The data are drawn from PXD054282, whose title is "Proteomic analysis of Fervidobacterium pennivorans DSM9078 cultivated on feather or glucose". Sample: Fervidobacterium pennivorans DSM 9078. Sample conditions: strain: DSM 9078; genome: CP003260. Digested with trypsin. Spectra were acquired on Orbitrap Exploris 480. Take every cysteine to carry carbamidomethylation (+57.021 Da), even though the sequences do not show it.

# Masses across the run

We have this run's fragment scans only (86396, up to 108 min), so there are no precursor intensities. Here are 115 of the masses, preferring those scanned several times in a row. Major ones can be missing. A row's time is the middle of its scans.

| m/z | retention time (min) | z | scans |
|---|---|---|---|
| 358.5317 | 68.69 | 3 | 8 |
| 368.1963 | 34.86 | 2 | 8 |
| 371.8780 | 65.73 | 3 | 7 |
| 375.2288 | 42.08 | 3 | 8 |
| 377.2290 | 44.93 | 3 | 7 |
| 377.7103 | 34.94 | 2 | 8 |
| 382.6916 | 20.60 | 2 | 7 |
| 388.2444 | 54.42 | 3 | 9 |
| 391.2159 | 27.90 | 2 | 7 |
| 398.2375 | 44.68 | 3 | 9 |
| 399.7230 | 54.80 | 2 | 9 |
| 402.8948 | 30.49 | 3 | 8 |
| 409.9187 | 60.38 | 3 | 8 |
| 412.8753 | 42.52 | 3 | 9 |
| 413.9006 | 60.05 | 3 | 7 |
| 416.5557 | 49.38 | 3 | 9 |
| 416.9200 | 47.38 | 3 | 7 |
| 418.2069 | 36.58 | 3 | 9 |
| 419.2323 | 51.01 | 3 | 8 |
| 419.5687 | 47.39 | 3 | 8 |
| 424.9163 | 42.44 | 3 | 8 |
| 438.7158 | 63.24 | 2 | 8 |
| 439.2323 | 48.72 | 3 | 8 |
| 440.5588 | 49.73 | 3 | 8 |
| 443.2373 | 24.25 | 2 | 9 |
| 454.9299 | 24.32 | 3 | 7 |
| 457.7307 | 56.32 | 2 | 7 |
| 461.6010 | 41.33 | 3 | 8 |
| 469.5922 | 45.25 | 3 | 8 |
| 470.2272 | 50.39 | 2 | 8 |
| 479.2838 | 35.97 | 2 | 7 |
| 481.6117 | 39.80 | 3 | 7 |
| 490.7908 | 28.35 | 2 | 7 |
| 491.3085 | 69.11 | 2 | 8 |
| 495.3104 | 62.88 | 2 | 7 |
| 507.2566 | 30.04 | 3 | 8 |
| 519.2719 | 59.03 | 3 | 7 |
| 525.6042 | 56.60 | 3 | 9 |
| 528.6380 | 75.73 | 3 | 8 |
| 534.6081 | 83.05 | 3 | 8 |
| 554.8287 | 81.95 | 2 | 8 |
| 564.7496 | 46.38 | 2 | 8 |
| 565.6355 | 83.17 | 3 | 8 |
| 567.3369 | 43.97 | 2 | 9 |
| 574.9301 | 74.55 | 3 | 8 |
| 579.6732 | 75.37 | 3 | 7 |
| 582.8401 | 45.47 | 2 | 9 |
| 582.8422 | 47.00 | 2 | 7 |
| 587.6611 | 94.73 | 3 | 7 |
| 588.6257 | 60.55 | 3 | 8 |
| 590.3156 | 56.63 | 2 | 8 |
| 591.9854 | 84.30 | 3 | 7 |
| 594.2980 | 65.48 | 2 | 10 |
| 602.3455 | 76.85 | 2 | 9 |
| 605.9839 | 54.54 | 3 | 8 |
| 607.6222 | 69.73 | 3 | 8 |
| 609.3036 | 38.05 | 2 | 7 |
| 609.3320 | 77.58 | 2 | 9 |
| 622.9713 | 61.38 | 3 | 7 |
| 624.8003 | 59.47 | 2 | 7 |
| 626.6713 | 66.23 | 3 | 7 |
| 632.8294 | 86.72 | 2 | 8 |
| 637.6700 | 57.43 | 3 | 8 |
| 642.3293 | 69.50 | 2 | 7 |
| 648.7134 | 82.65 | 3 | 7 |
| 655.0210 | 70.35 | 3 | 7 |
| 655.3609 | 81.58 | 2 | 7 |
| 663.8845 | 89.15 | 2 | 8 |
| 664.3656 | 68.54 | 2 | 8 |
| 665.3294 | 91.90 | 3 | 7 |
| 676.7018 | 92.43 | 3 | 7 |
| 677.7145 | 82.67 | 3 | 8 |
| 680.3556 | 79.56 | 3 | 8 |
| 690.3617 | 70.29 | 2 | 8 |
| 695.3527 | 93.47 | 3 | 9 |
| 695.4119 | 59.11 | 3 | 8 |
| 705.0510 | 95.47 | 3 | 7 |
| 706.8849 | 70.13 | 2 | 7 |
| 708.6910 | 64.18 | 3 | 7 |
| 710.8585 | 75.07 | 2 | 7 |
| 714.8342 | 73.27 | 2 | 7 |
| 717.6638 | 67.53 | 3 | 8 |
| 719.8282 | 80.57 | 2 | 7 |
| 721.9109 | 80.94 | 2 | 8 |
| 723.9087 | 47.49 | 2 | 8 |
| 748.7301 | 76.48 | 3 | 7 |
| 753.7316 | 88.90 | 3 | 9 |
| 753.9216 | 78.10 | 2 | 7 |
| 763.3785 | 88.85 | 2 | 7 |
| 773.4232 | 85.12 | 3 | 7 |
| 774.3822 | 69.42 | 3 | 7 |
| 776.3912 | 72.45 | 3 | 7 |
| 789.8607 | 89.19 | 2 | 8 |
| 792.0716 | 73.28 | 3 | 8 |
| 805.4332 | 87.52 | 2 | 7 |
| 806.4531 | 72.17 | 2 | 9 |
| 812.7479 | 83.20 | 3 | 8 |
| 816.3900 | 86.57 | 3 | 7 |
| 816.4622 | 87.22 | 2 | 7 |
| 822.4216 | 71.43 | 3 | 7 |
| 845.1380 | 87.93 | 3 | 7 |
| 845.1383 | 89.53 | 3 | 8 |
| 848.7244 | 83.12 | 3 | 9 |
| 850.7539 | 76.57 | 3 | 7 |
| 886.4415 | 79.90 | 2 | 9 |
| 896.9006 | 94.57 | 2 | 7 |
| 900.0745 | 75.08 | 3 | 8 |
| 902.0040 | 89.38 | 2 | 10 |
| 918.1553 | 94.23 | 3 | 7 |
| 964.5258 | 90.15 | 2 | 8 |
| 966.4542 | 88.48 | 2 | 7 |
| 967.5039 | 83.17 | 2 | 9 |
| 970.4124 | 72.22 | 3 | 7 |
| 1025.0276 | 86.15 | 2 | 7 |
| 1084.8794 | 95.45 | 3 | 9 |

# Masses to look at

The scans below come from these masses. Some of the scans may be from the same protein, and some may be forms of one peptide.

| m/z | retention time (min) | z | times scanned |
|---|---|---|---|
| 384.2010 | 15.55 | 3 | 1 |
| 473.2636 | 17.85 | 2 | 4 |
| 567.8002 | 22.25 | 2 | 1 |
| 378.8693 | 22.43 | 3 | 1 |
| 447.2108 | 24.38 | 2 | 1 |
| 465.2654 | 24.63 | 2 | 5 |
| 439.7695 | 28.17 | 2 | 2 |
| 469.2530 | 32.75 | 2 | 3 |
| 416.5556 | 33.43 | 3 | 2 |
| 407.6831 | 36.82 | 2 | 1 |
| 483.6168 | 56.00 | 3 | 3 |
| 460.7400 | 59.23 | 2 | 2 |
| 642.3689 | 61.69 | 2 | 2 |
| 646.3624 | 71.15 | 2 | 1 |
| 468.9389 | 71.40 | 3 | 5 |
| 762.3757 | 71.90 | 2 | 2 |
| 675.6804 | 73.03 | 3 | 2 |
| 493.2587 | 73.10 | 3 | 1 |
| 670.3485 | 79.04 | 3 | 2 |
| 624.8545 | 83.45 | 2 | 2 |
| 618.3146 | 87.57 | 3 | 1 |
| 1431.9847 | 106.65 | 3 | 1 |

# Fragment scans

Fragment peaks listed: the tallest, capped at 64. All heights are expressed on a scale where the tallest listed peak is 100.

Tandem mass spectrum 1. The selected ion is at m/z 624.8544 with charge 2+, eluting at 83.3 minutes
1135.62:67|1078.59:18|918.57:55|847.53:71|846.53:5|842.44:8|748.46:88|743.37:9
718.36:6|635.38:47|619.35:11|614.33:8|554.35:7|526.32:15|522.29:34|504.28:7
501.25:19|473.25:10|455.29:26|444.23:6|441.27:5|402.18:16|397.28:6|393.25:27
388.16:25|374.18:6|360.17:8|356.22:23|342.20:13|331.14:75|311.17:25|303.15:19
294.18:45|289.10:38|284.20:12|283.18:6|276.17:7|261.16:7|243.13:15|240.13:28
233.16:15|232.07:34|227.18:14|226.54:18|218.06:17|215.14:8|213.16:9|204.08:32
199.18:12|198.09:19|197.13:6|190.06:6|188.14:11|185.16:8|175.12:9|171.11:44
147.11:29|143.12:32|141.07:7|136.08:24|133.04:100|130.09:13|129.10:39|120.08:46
Possible identities:
1) IGCAVIIEVFK, high, 99%
Protein: Peptidase family protein (Ferpe_1936, H9UEP2)
Explained peaks: 120.08 = immonium F, 129.10 = y1-H2O, 130.09 = y1-NH3, 133.04 = immonium C(cam), 143.12 = a2, 147.11 = y1, 171.11 = b2, 185.16 = VI-CO internal, 190.06 = GC-CO internal, 199.18 = II-CO internal, 204.08 = CA-CO internal, 213.16 = VI internal, 215.14 = IE-CO internal, 218.06 = GC internal, 227.18 = II internal, 232.07 = CA internal, 243.13 = IE internal, 276.17 = y2-H2O, 284.20 = AVI internal, 289.10 = GCA internal, 294.18 = y2, 303.15 = a3, 331.14 = b3, 342.20 = IEV internal, 356.22 = IIE internal, 374.18 = a4, 388.16 = GCAV internal, 393.25 = y3, 397.28 = AVII internal, 402.18 = b4, 444.23 = CAVI internal, 455.29 = VIIE internal, 473.25 = a5, 501.25 = b5, 504.28 = y4-H2O, 522.29 = y4, 614.33 = b6, 635.38 = y5, 748.46 = y6, 847.53 = y7, 918.57 = y8, 1078.59 = y9, 1135.62 = y10

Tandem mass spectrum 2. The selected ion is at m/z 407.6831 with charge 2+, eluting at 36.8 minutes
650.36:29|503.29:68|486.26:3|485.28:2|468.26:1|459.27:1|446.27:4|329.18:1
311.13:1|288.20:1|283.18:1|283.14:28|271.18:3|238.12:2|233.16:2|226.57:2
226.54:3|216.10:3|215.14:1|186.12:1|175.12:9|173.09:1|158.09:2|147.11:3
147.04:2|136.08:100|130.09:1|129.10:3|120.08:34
Possible identities: no peptide assigned

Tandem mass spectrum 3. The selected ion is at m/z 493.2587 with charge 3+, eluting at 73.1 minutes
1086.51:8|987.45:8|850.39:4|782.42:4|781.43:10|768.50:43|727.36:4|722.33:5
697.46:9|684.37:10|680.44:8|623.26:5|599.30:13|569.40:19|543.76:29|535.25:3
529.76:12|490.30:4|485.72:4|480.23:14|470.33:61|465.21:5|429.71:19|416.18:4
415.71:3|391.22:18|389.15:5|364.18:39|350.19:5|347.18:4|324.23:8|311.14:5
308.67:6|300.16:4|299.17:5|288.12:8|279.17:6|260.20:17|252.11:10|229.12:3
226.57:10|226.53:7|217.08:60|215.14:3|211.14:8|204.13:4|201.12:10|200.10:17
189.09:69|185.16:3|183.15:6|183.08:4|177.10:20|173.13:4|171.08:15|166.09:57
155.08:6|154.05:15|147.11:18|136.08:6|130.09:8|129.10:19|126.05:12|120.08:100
Possible identities:
1) HNIPHQMEVLIF, high, 99%
Protein: Peptidase family protein (Ferpe_1936, H9UEP2)
Explained peaks: 120.08 = immonium F, 166.09 = y1, 252.11 = b2, 279.17 = y2, 300.16 = b5 2+, 347.18 = b3-H2O, 364.18 = b6 2+, 389.15 = QME internal, 429.71 = b7 2+, 485.72 = b8-NH3 2+, 535.25 = b9-NH3 2+, 543.76 = b9 2+, 599.30 = b5, 623.26 = PHQME internal, 722.33 = PHQMEV internal, 727.36 = b6, 987.45 = b8, 1086.51 = b9

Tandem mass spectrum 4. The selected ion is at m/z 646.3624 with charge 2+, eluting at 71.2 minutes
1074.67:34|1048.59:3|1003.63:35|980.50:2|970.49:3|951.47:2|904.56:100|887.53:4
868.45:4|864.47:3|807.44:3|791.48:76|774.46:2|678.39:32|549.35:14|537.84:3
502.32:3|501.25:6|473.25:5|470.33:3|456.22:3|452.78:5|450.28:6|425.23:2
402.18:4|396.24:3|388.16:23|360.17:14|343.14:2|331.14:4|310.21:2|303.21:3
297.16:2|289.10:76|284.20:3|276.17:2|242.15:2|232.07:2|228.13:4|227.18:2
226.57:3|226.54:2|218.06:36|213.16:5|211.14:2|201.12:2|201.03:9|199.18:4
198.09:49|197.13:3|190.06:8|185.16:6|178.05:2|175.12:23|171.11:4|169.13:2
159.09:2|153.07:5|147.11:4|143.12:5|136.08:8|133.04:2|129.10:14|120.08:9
Possible identities:
1) GCAVIIEVFKR, high, 99%
Protein: Peptidase family protein (Ferpe_1936, H9UEP2)
Explained peaks: 120.08 = immonium F, 133.04 = immonium C(cam), 143.12 = AV-CO internal, 171.11 = AV internal, 175.12 = y1, 185.16 = VI-CO internal, 190.06 = a2, 199.18 = II-CO internal, 213.16 = VI internal, 218.06 = b2, 227.18 = II internal, 232.07 = CA internal, 276.17 = FK internal, 284.20 = AVI internal, 289.10 = b3, 303.21 = y2, 331.14 = CAV internal, 360.17 = a4, 388.16 = b4, 396.24 = y6 2+, 450.28 = y3, 452.78 = y7 2+, 473.25 = a5, 501.25 = b5, 502.32 = y8 2+, 537.84 = y9 2+, 549.35 = y4, 678.39 = y5, 774.46 = y6-NH3, 791.48 = y6, 887.53 = y7-NH3, 904.56 = y7, 1003.63 = y8, 1074.67 = y9

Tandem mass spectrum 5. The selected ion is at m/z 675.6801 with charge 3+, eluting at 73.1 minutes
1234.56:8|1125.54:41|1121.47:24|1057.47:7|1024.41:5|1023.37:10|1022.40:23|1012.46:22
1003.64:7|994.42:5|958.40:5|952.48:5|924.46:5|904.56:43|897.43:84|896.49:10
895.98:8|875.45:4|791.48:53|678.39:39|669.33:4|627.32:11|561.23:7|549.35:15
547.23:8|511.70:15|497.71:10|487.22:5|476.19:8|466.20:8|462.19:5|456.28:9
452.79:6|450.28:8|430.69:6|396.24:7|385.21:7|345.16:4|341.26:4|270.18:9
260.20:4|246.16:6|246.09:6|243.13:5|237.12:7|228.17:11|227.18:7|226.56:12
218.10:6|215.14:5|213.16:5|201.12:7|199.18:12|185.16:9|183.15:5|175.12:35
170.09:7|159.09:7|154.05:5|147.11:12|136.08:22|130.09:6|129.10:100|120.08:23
Against scan 4, this peptide measures about 733.31 Da heavier. The peaks in common include scan 4's y3, y4, y5, y6, y6 2+, y7, y7 2+ and y8. Shifted by that mass: scan 4's b3 to 1022.40 (b9 here), b4 to 1121.47 (b10 here), b5 to 1234.56 (b11 here).
Possible identities:
1) SM[Oxidation]DDRIGCAVIIEVFKR, high, 99%
Protein: Peptidase family protein (Ferpe_1936, H9UEP2)
Explained peaks: 120.08 = immonium F, 175.12 = y1, 396.24 = y6 2+, 450.28 = y3, 452.79 = y7 2+, 476.19 = b8 2+, 511.70 = b9 2+, 549.35 = y4, 561.23 = b10 2+, 678.39 = y5, 791.48 = y6, 895.98 = y15 2+, 896.49 = y15 2+ iso1, 904.56 = y7, 958.40 = b9-CH4SO, 1003.64 = y8, 1022.40 = b9, 1057.47 = b10-CH4SO, 1121.47 = b10, 1234.56 = b11

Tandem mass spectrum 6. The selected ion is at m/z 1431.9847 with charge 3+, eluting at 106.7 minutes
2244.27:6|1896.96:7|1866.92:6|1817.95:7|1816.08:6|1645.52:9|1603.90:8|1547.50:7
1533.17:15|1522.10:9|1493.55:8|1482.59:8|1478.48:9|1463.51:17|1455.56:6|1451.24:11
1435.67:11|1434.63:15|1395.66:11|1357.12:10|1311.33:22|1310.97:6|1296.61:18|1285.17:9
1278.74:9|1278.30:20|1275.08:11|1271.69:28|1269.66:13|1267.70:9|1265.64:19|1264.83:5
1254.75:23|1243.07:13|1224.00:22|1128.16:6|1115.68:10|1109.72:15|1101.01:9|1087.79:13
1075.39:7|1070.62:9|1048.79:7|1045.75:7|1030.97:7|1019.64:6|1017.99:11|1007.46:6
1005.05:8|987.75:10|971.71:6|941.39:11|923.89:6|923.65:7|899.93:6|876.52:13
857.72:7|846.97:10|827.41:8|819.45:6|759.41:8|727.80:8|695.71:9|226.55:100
Possible identities: none found

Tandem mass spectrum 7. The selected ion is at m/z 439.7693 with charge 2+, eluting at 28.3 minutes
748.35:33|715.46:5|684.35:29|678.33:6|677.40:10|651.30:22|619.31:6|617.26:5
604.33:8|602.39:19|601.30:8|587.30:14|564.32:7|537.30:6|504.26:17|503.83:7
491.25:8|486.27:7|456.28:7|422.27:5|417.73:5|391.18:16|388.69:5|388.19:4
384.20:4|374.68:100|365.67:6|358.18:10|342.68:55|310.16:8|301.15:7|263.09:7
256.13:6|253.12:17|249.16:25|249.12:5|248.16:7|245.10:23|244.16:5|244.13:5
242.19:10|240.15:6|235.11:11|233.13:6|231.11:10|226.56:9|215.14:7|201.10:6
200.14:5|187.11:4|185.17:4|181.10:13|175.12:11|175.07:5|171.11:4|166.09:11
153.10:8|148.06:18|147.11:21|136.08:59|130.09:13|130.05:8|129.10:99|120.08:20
Possible identities:
1) YIVDKLK, fairly high, 95%
Protein: Peptidase family protein (Ferpe_1936, H9UEP2)
Explained peaks: 129.10 = y1-H2O, 130.09 = y1-NH3, 136.08 = immonium Y, 147.11 = y1, 242.19 = y2-H2O, 249.16 = a2, 491.25 = b4, 602.39 = y5, 715.46 = y6

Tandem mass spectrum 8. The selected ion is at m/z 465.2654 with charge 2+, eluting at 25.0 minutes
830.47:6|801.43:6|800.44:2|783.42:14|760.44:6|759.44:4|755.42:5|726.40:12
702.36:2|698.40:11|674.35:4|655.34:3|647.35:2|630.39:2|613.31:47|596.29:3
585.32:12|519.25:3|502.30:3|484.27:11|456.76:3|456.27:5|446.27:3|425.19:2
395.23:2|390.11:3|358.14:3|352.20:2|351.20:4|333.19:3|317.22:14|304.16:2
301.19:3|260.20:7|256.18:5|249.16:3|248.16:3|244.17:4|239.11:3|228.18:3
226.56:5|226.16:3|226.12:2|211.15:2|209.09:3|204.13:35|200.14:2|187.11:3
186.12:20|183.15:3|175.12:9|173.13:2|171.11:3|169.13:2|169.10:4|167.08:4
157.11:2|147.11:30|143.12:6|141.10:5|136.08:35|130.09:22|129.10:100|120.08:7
Possible identities:
1) RVPMELGK, high, 99%
Protein: Peptidase family protein (Ferpe_1936, H9UEP2)
Explained peaks: 129.10 = y1-H2O, 130.09 = y1-NH3, 147.11 = y1, 186.12 = y2-H2O, 187.11 = y2-NH3, 204.13 = y2, 228.18 = a2, 256.18 = b2, 317.22 = y3, 358.14 = PME internal, 456.27 = a4, 484.27 = b4, 585.32 = a5, 596.29 = b5-NH3, 613.31 = b5, 674.35 = y6, 698.40 = a6, 726.40 = b6, 755.42 = a7, 783.42 = b7

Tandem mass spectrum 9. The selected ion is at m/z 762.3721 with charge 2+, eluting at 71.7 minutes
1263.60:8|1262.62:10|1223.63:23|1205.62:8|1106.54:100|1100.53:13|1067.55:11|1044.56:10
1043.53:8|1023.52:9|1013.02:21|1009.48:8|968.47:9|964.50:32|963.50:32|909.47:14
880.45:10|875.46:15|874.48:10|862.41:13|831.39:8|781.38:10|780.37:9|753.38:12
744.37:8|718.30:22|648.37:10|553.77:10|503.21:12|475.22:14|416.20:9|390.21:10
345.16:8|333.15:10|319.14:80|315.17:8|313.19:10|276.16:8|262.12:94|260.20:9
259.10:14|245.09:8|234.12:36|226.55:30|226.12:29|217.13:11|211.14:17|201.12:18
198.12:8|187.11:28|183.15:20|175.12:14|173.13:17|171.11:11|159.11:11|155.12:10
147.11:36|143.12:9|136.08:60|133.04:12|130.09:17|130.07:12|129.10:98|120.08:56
Possible identities:
1) NFGVPFTQEDIEK, high, 99%
Protein: ABC-type cobalt transport system, ATPase component (Ferpe_1669, H9UDY4)
Explained peaks: 120.08 = immonium F, 129.10 = y1-H2O, 130.09 = y1-NH3, 147.11 = y1, 234.12 = a2, 245.09 = b2-NH3, 262.12 = b2, 319.14 = b3, 553.77 = y9 2+, 718.30 = PFTQED internal, 862.41 = y7, 1009.48 = y8, 1106.54 = y9, 1262.62 = y11

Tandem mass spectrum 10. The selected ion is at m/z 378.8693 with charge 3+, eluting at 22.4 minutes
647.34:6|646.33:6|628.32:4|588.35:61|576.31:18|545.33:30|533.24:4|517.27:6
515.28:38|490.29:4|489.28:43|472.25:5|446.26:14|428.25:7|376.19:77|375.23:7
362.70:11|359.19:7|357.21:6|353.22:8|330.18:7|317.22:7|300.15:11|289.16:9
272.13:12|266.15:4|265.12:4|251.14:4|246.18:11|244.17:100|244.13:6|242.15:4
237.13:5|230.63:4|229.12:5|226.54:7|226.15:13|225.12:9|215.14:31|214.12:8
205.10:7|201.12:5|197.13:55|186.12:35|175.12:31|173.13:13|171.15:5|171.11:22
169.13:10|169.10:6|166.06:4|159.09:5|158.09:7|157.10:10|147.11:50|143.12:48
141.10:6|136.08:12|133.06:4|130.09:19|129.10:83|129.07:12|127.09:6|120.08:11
Possible identities:
1) IKDMASISNR, high, 99%
Protein: Peptidase family protein (Ferpe_1936, H9UEP2)
Explained peaks: 158.09 = y1-NH3, 175.12 = y1, 289.16 = y2, 357.21 = b3, 376.19 = y3, 472.25 = y4-NH3, 489.28 = y4, 576.31 = y5, 628.32 = b6-H2O, 646.33 = b6, 647.34 = y6

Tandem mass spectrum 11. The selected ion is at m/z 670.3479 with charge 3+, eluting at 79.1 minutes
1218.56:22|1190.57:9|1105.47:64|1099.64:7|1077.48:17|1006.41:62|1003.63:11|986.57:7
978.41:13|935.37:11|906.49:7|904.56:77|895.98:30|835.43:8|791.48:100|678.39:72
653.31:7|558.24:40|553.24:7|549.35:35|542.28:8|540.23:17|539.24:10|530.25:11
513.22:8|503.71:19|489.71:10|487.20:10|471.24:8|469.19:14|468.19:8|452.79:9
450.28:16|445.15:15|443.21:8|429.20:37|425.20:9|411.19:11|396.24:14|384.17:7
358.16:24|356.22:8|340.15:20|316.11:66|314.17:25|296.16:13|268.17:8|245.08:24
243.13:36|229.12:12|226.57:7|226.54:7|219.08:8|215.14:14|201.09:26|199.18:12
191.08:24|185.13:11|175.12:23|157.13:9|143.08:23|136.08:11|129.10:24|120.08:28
Compared with scan 5, this peptide measures about 16.00 Da lighter. Shared peaks include scan 5's y4, y5, y6, y6 2+, y7, y7 2+, y8 and y15 2+. Shifted by that mass, divided by the ion's charge: that scan's b8 2+ to 468.19, b9 to 1006.41, b9 2+ to 503.71, b10 to 1105.47, b10 2+ to 553.24.
Possible identities:
1) SMDDRIGCAVIIEVFKR, high, 99%
Protein: Peptidase family protein (Ferpe_1936, H9UEP2)
Explained peaks: 120.08 = immonium F, 175.12 = y1, 191.08 = a2, 215.14 = IE-CO internal, 219.08 = b2, 229.12 = EV internal, 243.13 = IE internal, 356.22 = IIE internal, 396.24 = y6 2+, 450.28 = y3, 452.79 = y7 2+, 468.19 = b8 2+, 503.71 = b9 2+, 549.35 = y4, 553.24 = b10 2+, 678.39 = y5, 791.48 = y6, 895.98 = y15 2+, 904.56 = y7, 935.37 = b8, 978.41 = a9, 1003.63 = y8, 1006.41 = b9, 1077.48 = a10, 1105.47 = b10, 1190.57 = a11, 1218.56 = b11

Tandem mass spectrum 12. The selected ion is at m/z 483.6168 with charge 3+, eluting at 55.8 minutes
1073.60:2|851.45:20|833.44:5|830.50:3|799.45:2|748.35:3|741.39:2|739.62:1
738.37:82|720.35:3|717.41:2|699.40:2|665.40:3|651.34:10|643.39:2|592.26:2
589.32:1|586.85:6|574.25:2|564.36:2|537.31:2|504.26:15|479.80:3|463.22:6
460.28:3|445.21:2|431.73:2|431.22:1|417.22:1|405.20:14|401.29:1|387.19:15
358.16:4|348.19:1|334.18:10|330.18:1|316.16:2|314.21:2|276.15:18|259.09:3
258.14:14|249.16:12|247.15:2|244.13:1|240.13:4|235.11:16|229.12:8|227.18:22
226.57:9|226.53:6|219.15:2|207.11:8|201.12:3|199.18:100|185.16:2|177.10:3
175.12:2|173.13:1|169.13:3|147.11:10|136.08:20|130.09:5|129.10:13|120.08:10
Possible identities:
1) YIVDKLKELAEK, high, 99%
Protein: Peptidase family protein (Ferpe_1936, H9UEP2)
Explained peaks: 129.10 = y1-H2O, 130.09 = y1-NH3, 136.08 = immonium Y, 147.11 = y1, 249.16 = a2, 258.14 = y2-H2O, 276.15 = y2, 460.28 = y4, 479.80 = y8 2+, 537.31 = y9 2+, 586.85 = y10 2+, 589.32 = y5, 643.39 = y11 2+, 699.40 = y6-H2O, 717.41 = y6, 830.50 = y7
Another precursor seems to contribute: LLSFVEEK, charge 2, m/z 482.77; its peaks: 227.18 = b2, 314.21 = b3, 405.20 = y3, 504.26 = y4, 651.34 = y5, 738.37 = y6, 851.45 = y7

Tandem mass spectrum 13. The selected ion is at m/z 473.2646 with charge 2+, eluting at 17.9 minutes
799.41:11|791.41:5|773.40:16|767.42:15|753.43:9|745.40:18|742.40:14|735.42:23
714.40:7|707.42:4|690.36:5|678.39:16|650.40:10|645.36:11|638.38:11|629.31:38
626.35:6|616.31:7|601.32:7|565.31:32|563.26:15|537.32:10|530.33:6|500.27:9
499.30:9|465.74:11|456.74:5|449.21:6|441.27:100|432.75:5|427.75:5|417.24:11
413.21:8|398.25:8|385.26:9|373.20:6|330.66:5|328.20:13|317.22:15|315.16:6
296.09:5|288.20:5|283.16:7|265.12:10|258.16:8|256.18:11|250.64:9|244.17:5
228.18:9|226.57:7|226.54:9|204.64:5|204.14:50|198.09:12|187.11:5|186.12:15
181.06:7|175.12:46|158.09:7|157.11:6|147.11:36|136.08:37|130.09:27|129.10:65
Against scan 8, this peptide measures about 16.00 Da heavier. Shared peaks include scan 8's b2, y1, y2 and y3. Moved by the same mass: that scan's b4 to 500.27, b5 to 629.31, b6 to 742.40, b7 to 799.41, y6 to 690.36.
Possible identities:
1) RVPM[Oxidation]ELGK, high, 99%
Protein: Peptidase family protein (Ferpe_1936, H9UEP2)
Explained peaks: 129.10 = y1-H2O, 130.09 = y1-NH3, 147.11 = y1, 186.12 = y2-H2O, 187.11 = y2-NH3, 204.14 = y2, 228.18 = a2, 250.64 = b4 2+, 256.18 = b2, 315.16 = b5 2+, 317.22 = y3, 441.27 = parent-CH4SO 2+, 500.27 = b4, 565.31 = b5-CH4SO, 601.32 = a5, 626.35 = y6-CH4SO, 629.31 = b5, 678.39 = b6-CH4SO, 690.36 = y6, 714.40 = a6, 735.42 = b7-CH4SO, 742.40 = b6, 799.41 = b7
Another precursor seems to contribute: YERNPLR, charge 2, m/z 474.26; its peaks: 175.12 = y1, 288.20 = y2, 385.26 = y3, 449.21 = b3, 499.30 = y4, 563.26 = b4, 773.40 = b6

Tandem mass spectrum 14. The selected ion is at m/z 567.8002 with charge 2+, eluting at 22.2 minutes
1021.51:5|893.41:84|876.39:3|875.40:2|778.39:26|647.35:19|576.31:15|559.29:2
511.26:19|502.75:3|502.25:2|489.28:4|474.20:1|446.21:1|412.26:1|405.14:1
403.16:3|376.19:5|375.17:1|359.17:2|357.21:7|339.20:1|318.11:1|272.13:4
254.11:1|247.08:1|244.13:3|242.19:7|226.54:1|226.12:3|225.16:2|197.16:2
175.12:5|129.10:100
The same neutral mass as scan 10, at another charge and at about the same time. Shared peaks include that scan's b3, y1, y3, y4, y5 and y6.
Possible identities:
1) IKDMASISNR, high, 99%
Protein: Peptidase family protein (Ferpe_1936, H9UEP2)
Explained peaks: 175.12 = y1, 225.16 = b2-NH3, 242.19 = b2, 244.13 = KD internal, 247.08 = DM internal, 318.11 = DMA internal, 339.20 = b3-H2O, 357.21 = b3, 359.17 = y3-NH3, 375.17 = KDM internal, 376.19 = y3, 405.14 = DMAS internal, 446.21 = KDMA internal, 489.28 = y4, 502.25 = y9-H2O 2+, 502.75 = y9-NH3 2+, 511.26 = y9 2+, 559.29 = b5, 576.31 = y5, 647.35 = y6, 778.39 = y7, 875.40 = y8-H2O, 876.39 = y8-NH3, 893.41 = y8, 1021.51 = y9

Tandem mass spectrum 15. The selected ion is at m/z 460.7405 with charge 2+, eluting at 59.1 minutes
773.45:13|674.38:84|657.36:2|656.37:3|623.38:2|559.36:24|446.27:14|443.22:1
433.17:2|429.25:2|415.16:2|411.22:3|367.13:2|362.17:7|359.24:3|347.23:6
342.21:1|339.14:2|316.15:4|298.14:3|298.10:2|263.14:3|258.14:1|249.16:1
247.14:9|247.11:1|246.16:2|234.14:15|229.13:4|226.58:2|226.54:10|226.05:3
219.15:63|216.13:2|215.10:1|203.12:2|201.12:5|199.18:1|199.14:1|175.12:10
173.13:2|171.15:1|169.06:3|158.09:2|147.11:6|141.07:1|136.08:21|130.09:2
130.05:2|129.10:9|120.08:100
Possible identities:
1) [Gln->pyro-Glu]-QGEYLISK, fairly high, 90%
Protein: Peptidase family protein (Ferpe_1936, H9UEP2)
Explained peaks: 129.10 = y1-H2O, 130.09 = y1-NH3, 136.08 = immonium Y, 141.07 = a2, 147.11 = y1, 169.06 = b2, 216.13 = y2-H2O, 234.14 = y2, 298.10 = b3, 347.23 = y3, 623.38 = y5
Another precursor seems to contribute: FVDLSIAR, charge 2, m/z 460.76; its peaks: 175.12 = y1, 246.16 = y2, 247.14 = b2, 359.24 = y3, 362.17 = b3, 446.27 = y4, 559.36 = y5, 674.38 = y6, 773.45 = y7

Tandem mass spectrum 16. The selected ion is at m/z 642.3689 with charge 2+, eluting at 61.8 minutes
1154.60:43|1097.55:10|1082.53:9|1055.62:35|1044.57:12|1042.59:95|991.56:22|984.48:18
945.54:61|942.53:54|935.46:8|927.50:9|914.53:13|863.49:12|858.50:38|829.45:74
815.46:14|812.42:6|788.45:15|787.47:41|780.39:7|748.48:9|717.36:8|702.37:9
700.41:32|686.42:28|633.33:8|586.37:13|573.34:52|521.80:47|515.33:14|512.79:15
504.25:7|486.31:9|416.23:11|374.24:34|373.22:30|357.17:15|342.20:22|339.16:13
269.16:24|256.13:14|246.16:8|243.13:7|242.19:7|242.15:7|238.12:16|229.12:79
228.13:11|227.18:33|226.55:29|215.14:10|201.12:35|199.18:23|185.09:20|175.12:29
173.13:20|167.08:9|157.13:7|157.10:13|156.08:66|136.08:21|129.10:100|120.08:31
Possible identities:
1) AGIPSATISIPTR, high, 99%
Protein: Peptidase family protein (Ferpe_1936, H9UEP2)
Explained peaks: 175.12 = y1, 238.12 = PSA-H2O internal, 242.15 = b3, 256.13 = PSA internal, 357.17 = PSAT internal, 373.22 = y3, 486.31 = y4, 512.79 = y10-H2O 2+, 521.80 = y10 2+, 573.34 = y5, 686.42 = y6, 787.47 = y7, 858.50 = y8, 945.54 = y9, 1042.59 = y10
Another precursor seems to contribute: SIFFANVSNQR, charge 2, m/z 641.83; its peaks: 201.12 = b2, 504.25 = y4, 717.36 = y6, 935.46 = y8, 1082.53 = y9

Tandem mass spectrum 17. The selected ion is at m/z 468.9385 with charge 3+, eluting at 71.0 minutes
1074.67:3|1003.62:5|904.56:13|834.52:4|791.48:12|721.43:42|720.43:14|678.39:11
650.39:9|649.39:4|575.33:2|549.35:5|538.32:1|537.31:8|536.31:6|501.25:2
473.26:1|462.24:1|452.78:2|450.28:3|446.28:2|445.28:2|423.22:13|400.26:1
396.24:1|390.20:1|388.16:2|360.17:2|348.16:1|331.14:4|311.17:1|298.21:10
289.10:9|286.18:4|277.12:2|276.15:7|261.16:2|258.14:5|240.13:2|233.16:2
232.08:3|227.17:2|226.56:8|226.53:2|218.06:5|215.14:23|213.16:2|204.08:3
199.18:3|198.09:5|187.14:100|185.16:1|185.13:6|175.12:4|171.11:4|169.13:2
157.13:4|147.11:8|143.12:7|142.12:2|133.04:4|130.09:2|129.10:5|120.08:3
Relative to scan 4, the neutral mass is about 113.08 Da heavier. The peaks in common include scan 4's y4, y5, y6, y6 2+, y7, y7 2+, y8 and y9. Shifted by that mass: that scan's b2 to 331.14 (b3 here), b4 to 501.25 (b5 here).
Possible identities:
1) IGCAVIIEVFKR, high, 99%
Protein: Peptidase family protein (Ferpe_1936, H9UEP2)
Explained peaks: 120.08 = immonium F, 133.04 = immonium C(cam), 143.12 = a2, 171.11 = b2, 175.12 = y1, 331.14 = b3, 396.24 = y6 2+, 450.28 = y3, 452.78 = y7 2+, 501.25 = b5, 549.35 = y4, 678.39 = y5, 791.48 = y6, 904.56 = y7, 1003.62 = y8, 1074.67 = y9

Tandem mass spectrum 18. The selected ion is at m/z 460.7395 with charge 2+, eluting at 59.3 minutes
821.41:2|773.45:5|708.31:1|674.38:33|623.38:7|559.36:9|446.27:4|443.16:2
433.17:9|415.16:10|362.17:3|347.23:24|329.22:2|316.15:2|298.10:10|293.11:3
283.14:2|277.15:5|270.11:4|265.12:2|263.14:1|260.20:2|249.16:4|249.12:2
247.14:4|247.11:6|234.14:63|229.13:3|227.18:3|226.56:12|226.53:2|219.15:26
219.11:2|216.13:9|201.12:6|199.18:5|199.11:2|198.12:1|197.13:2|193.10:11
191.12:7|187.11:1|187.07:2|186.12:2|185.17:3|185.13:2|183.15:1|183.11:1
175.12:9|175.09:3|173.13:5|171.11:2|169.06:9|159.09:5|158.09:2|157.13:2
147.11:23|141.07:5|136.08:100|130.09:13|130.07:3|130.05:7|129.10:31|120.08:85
Same precursor as scan 15 and at about the same time. Recurring here: scan 15's b2, b3, y1, y2, y3 and y5.
Possible identities:
1) [Gln->pyro-Glu]-QGEYLISK, high, 98%
Protein: Peptidase family protein (Ferpe_1936, H9UEP2)
Explained peaks: 129.10 = y1-H2O, 130.09 = y1-NH3, 136.08 = immonium Y, 141.07 = a2, 147.11 = y1, 169.06 = b2, 173.13 = IS-CO internal, 183.11 = IS-H2O internal, 187.07 = GE internal, 199.18 = LI-CO internal, 201.12 = IS internal, 216.13 = y2-H2O, 227.18 = LI internal, 234.14 = y2, 249.16 = YL-CO internal, 265.12 = EY-CO internal, 270.11 = a3, 277.15 = YL internal, 293.11 = EY internal, 298.10 = b3, 329.22 = y3-H2O, 347.23 = y3, 443.16 = b4-H2O, 623.38 = y5
Another precursor seems to contribute: FVDLSIAR, charge 2, m/z 460.76; its peaks: 175.12 = y1, 247.14 = b2, 362.17 = b3, 446.27 = y4, 559.36 = y5, 674.38 = y6, 773.45 = y7

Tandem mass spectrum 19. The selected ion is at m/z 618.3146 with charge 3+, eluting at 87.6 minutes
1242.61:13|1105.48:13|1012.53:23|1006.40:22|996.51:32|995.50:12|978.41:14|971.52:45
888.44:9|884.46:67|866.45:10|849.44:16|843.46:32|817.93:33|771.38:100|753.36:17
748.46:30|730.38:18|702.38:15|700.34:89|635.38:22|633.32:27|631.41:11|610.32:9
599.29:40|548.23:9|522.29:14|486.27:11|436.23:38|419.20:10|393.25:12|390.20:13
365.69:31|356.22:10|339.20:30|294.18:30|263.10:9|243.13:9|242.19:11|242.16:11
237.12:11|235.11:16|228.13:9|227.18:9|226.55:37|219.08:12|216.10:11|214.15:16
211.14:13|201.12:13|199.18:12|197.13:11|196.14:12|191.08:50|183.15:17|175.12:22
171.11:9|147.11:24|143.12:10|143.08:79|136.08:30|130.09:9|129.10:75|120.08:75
Compared with scan 11, the neutral mass is about 156.10 Da lighter. Shared peaks include scan 11's b2, b9 and b10. Shifted by that mass: that scan's y3 to 294.18 (y2 here), y4 to 393.25 (y3 here), y5 to 522.29 (y4 here), y6 to 635.38 (y5 here), y7 to 748.46 (y6 here).
Possible identities:
1) SMDDRIGCAVIIEVFK, high, 99%
Protein: Peptidase family protein (Ferpe_1936, H9UEP2)
Explained peaks: 120.08 = immonium F, 129.10 = y1-H2O, 130.09 = y1-NH3, 147.11 = y1, 191.08 = a2, 197.13 = y3 2+, 219.08 = b2, 294.18 = y2, 356.22 = IIE internal, 393.25 = y3, 522.29 = y4, 635.38 = y5, 748.46 = y6, 771.38 = b14-H2O 2+, 817.93 = y14 2+, 978.41 = a9, 1006.40 = b9, 1105.48 = b10
Another precursor seems to contribute: LKDFEPLQIATYFNR, charge 3, m/z 618.99; its peaks: 175.12 = y1, 242.19 = b2, 436.23 = y3, 599.29 = y4, 633.32 = b5, 700.34 = y5, 730.38 = b6, 843.46 = b7, 884.46 = y7, 971.52 = b8, 1012.53 = y8

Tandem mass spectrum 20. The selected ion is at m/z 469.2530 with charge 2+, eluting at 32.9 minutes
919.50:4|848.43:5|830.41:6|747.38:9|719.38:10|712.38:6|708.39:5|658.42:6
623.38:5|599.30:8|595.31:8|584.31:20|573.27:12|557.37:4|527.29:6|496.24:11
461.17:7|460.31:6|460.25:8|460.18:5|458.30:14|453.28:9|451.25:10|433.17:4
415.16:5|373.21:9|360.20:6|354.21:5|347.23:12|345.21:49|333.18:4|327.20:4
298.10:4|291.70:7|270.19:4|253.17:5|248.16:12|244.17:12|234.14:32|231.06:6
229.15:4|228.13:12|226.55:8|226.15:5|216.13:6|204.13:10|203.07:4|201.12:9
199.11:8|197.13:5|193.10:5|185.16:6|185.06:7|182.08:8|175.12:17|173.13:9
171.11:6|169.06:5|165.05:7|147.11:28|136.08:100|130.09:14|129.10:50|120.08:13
Against scan 15, the neutral mass is about 17.02 Da heavier. Shared peaks include that scan's y1, y2, y3 and y5.
Possible identities:
1) QGEYLISK, high, 99%
Protein: Peptidase family protein (Ferpe_1936, H9UEP2)
Explained peaks: 129.10 = y1-H2O, 130.09 = y1-NH3, 136.08 = immonium Y, 147.11 = y1, 169.06 = b2-NH3, 216.13 = y2-H2O, 234.14 = y2, 298.10 = b3-NH3, 347.23 = y3, 460.18 = b4-H2O, 460.25 = parent-H2O 2+, 460.31 = y4, 461.17 = b4-NH3, 573.27 = b5-H2O, 623.38 = y5
Another precursor seems to contribute: IRQEGYTVIPTK, charge 3, m/z 468.93; its peaks: 248.16 = y2, 270.19 = b2, 345.21 = y3, 458.30 = y4, 527.29 = b4, 557.37 = y5, 584.31 = b5, 747.38 = b6, 848.43 = b7

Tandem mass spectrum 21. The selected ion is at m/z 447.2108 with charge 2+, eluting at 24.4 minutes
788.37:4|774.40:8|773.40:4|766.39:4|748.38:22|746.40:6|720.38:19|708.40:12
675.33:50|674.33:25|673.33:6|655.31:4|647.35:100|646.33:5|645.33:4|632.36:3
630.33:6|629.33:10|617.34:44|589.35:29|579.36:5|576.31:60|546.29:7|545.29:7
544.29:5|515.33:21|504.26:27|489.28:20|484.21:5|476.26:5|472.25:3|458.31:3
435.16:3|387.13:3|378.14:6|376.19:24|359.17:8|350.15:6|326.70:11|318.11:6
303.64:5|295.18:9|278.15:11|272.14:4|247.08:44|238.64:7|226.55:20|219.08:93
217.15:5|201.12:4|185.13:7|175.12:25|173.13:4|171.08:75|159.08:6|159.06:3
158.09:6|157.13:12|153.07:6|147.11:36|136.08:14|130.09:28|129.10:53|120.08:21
Compared with scan 14, the neutral mass is about 241.18 Da lighter. Recurring here: scan 14's y1, y3, y4, y5 and y6. Moved by the same mass: scan 14's b5 to 318.11 (b3 here).
Possible identities:
1) DMASISNR, high, 99%
Protein: Peptidase family protein (Ferpe_1936, H9UEP2)
Explained peaks: 158.09 = y1-NH3, 175.12 = y1, 219.08 = a2, 247.08 = b2, 272.14 = y2-NH3, 318.11 = b3, 359.17 = y3-NH3, 376.19 = y3, 387.13 = b4-H2O, 472.25 = y4-NH3, 489.28 = y4, 576.31 = y5, 629.33 = y6-H2O, 630.33 = y6-NH3, 647.35 = y6

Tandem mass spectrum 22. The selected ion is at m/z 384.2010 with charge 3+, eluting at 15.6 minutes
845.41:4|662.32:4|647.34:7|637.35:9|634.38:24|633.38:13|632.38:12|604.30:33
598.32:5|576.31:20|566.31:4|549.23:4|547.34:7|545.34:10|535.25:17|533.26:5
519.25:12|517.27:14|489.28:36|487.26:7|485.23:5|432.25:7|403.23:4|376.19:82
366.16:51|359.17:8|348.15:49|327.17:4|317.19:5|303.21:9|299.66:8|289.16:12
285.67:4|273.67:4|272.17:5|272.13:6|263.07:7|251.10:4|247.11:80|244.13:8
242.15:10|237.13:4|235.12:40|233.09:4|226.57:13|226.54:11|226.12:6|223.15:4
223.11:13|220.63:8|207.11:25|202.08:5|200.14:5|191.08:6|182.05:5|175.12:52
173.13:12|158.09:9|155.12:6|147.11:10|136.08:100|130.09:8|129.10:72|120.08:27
Against scan 10, the neutral mass is about 16.00 Da heavier. Recurring here: scan 10's y1, y2, y3, y4, y5 and y6.
Possible identities:
1) IKDM[Oxidation]ASISNR, high, 99%
Protein: Peptidase family protein (Ferpe_1936, H9UEP2)
Explained peaks: 158.09 = y1-NH3, 175.12 = y1, 272.13 = y2-NH3, 289.16 = y2, 359.17 = y3-NH3, 376.19 = y3, 487.26 = y9-CH4SO 2+, 489.28 = y4, 519.25 = y9 2+, 576.31 = y5, 598.32 = b6-CH4SO, 647.34 = y6, 845.41 = b8-NH3

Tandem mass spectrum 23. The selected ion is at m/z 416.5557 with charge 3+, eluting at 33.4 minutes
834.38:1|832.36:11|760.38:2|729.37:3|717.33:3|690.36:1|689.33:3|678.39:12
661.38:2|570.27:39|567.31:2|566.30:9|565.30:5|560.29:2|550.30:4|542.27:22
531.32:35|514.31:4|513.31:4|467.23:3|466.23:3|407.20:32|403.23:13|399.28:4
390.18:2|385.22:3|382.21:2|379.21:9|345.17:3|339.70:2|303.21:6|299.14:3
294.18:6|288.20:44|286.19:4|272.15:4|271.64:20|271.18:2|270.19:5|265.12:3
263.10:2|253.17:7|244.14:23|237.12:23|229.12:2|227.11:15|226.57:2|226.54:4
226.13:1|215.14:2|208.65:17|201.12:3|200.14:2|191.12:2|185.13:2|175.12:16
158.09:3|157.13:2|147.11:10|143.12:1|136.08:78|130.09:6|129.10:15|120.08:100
Possible identities: none found

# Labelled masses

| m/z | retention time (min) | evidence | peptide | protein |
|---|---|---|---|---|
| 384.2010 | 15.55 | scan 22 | IKDM[Oxidation]ASISNR | Peptidase family protein (H9UEP2) |
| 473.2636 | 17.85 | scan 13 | RVPM[Oxidation]ELGK | Peptidase family protein (H9UEP2) |
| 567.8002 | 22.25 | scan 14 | IKDMASISNR | Peptidase family protein (H9UEP2) |
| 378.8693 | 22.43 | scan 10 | IKDMASISNR | Peptidase family protein (H9UEP2) |
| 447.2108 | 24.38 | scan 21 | DMASISNR | Peptidase family protein (H9UEP2) |
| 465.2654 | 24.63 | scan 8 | RVPMELGK | Peptidase family protein (H9UEP2) |
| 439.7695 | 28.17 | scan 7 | YIVDKLK | Peptidase family protein (H9UEP2) |
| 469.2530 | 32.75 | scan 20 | QGEYLISK | Peptidase family protein (H9UEP2) |
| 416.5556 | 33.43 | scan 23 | unknown | - |
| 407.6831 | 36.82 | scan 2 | unknown | - |
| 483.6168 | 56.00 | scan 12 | YIVDKLKELAEK | Peptidase family protein (H9UEP2) |
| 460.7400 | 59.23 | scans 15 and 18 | [Gln->pyro-Glu]-QGEYLISK | Peptidase family protein (H9UEP2) |
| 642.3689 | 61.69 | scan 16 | AGIPSATISIPTR | Peptidase family protein (H9UEP2) |
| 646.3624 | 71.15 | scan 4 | GCAVIIEVFKR | Peptidase family protein (H9UEP2) |
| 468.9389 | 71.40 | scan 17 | IGCAVIIEVFKR | Peptidase family protein (H9UEP2) |
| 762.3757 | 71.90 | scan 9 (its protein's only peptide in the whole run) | NFGVPFTQEDIEK | ABC-type cobalt transport system, ATPase component (H9UDY4) (rests on one peptide) |
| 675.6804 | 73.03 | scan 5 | SM[Oxidation]DDRIGCAVIIEVFKR | Peptidase family protein (H9UEP2) |
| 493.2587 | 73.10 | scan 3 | HNIPHQMEVLIF | Peptidase family protein (H9UEP2) |
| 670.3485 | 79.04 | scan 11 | SMDDRIGCAVIIEVFKR | Peptidase family protein (H9UEP2) |
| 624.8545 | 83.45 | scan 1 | IGCAVIIEVFK | Peptidase family protein (H9UEP2) |
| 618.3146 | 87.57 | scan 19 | SMDDRIGCAVIIEVFK | Peptidase family protein (H9UEP2) |
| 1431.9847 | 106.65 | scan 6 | unknown | - |

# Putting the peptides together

- Scans 1, 3, 4, 5, 7, 8, 10, 11, 12, 13, 14, 15, 16, 17, 18, 19, 20, 21 and 22: 13 peptides of Peptidase family protein (Ferpe_1936, H9UEP2). These scans cover residues 159-183, 235-242, 248-281 and 294-306 of its 335 residues.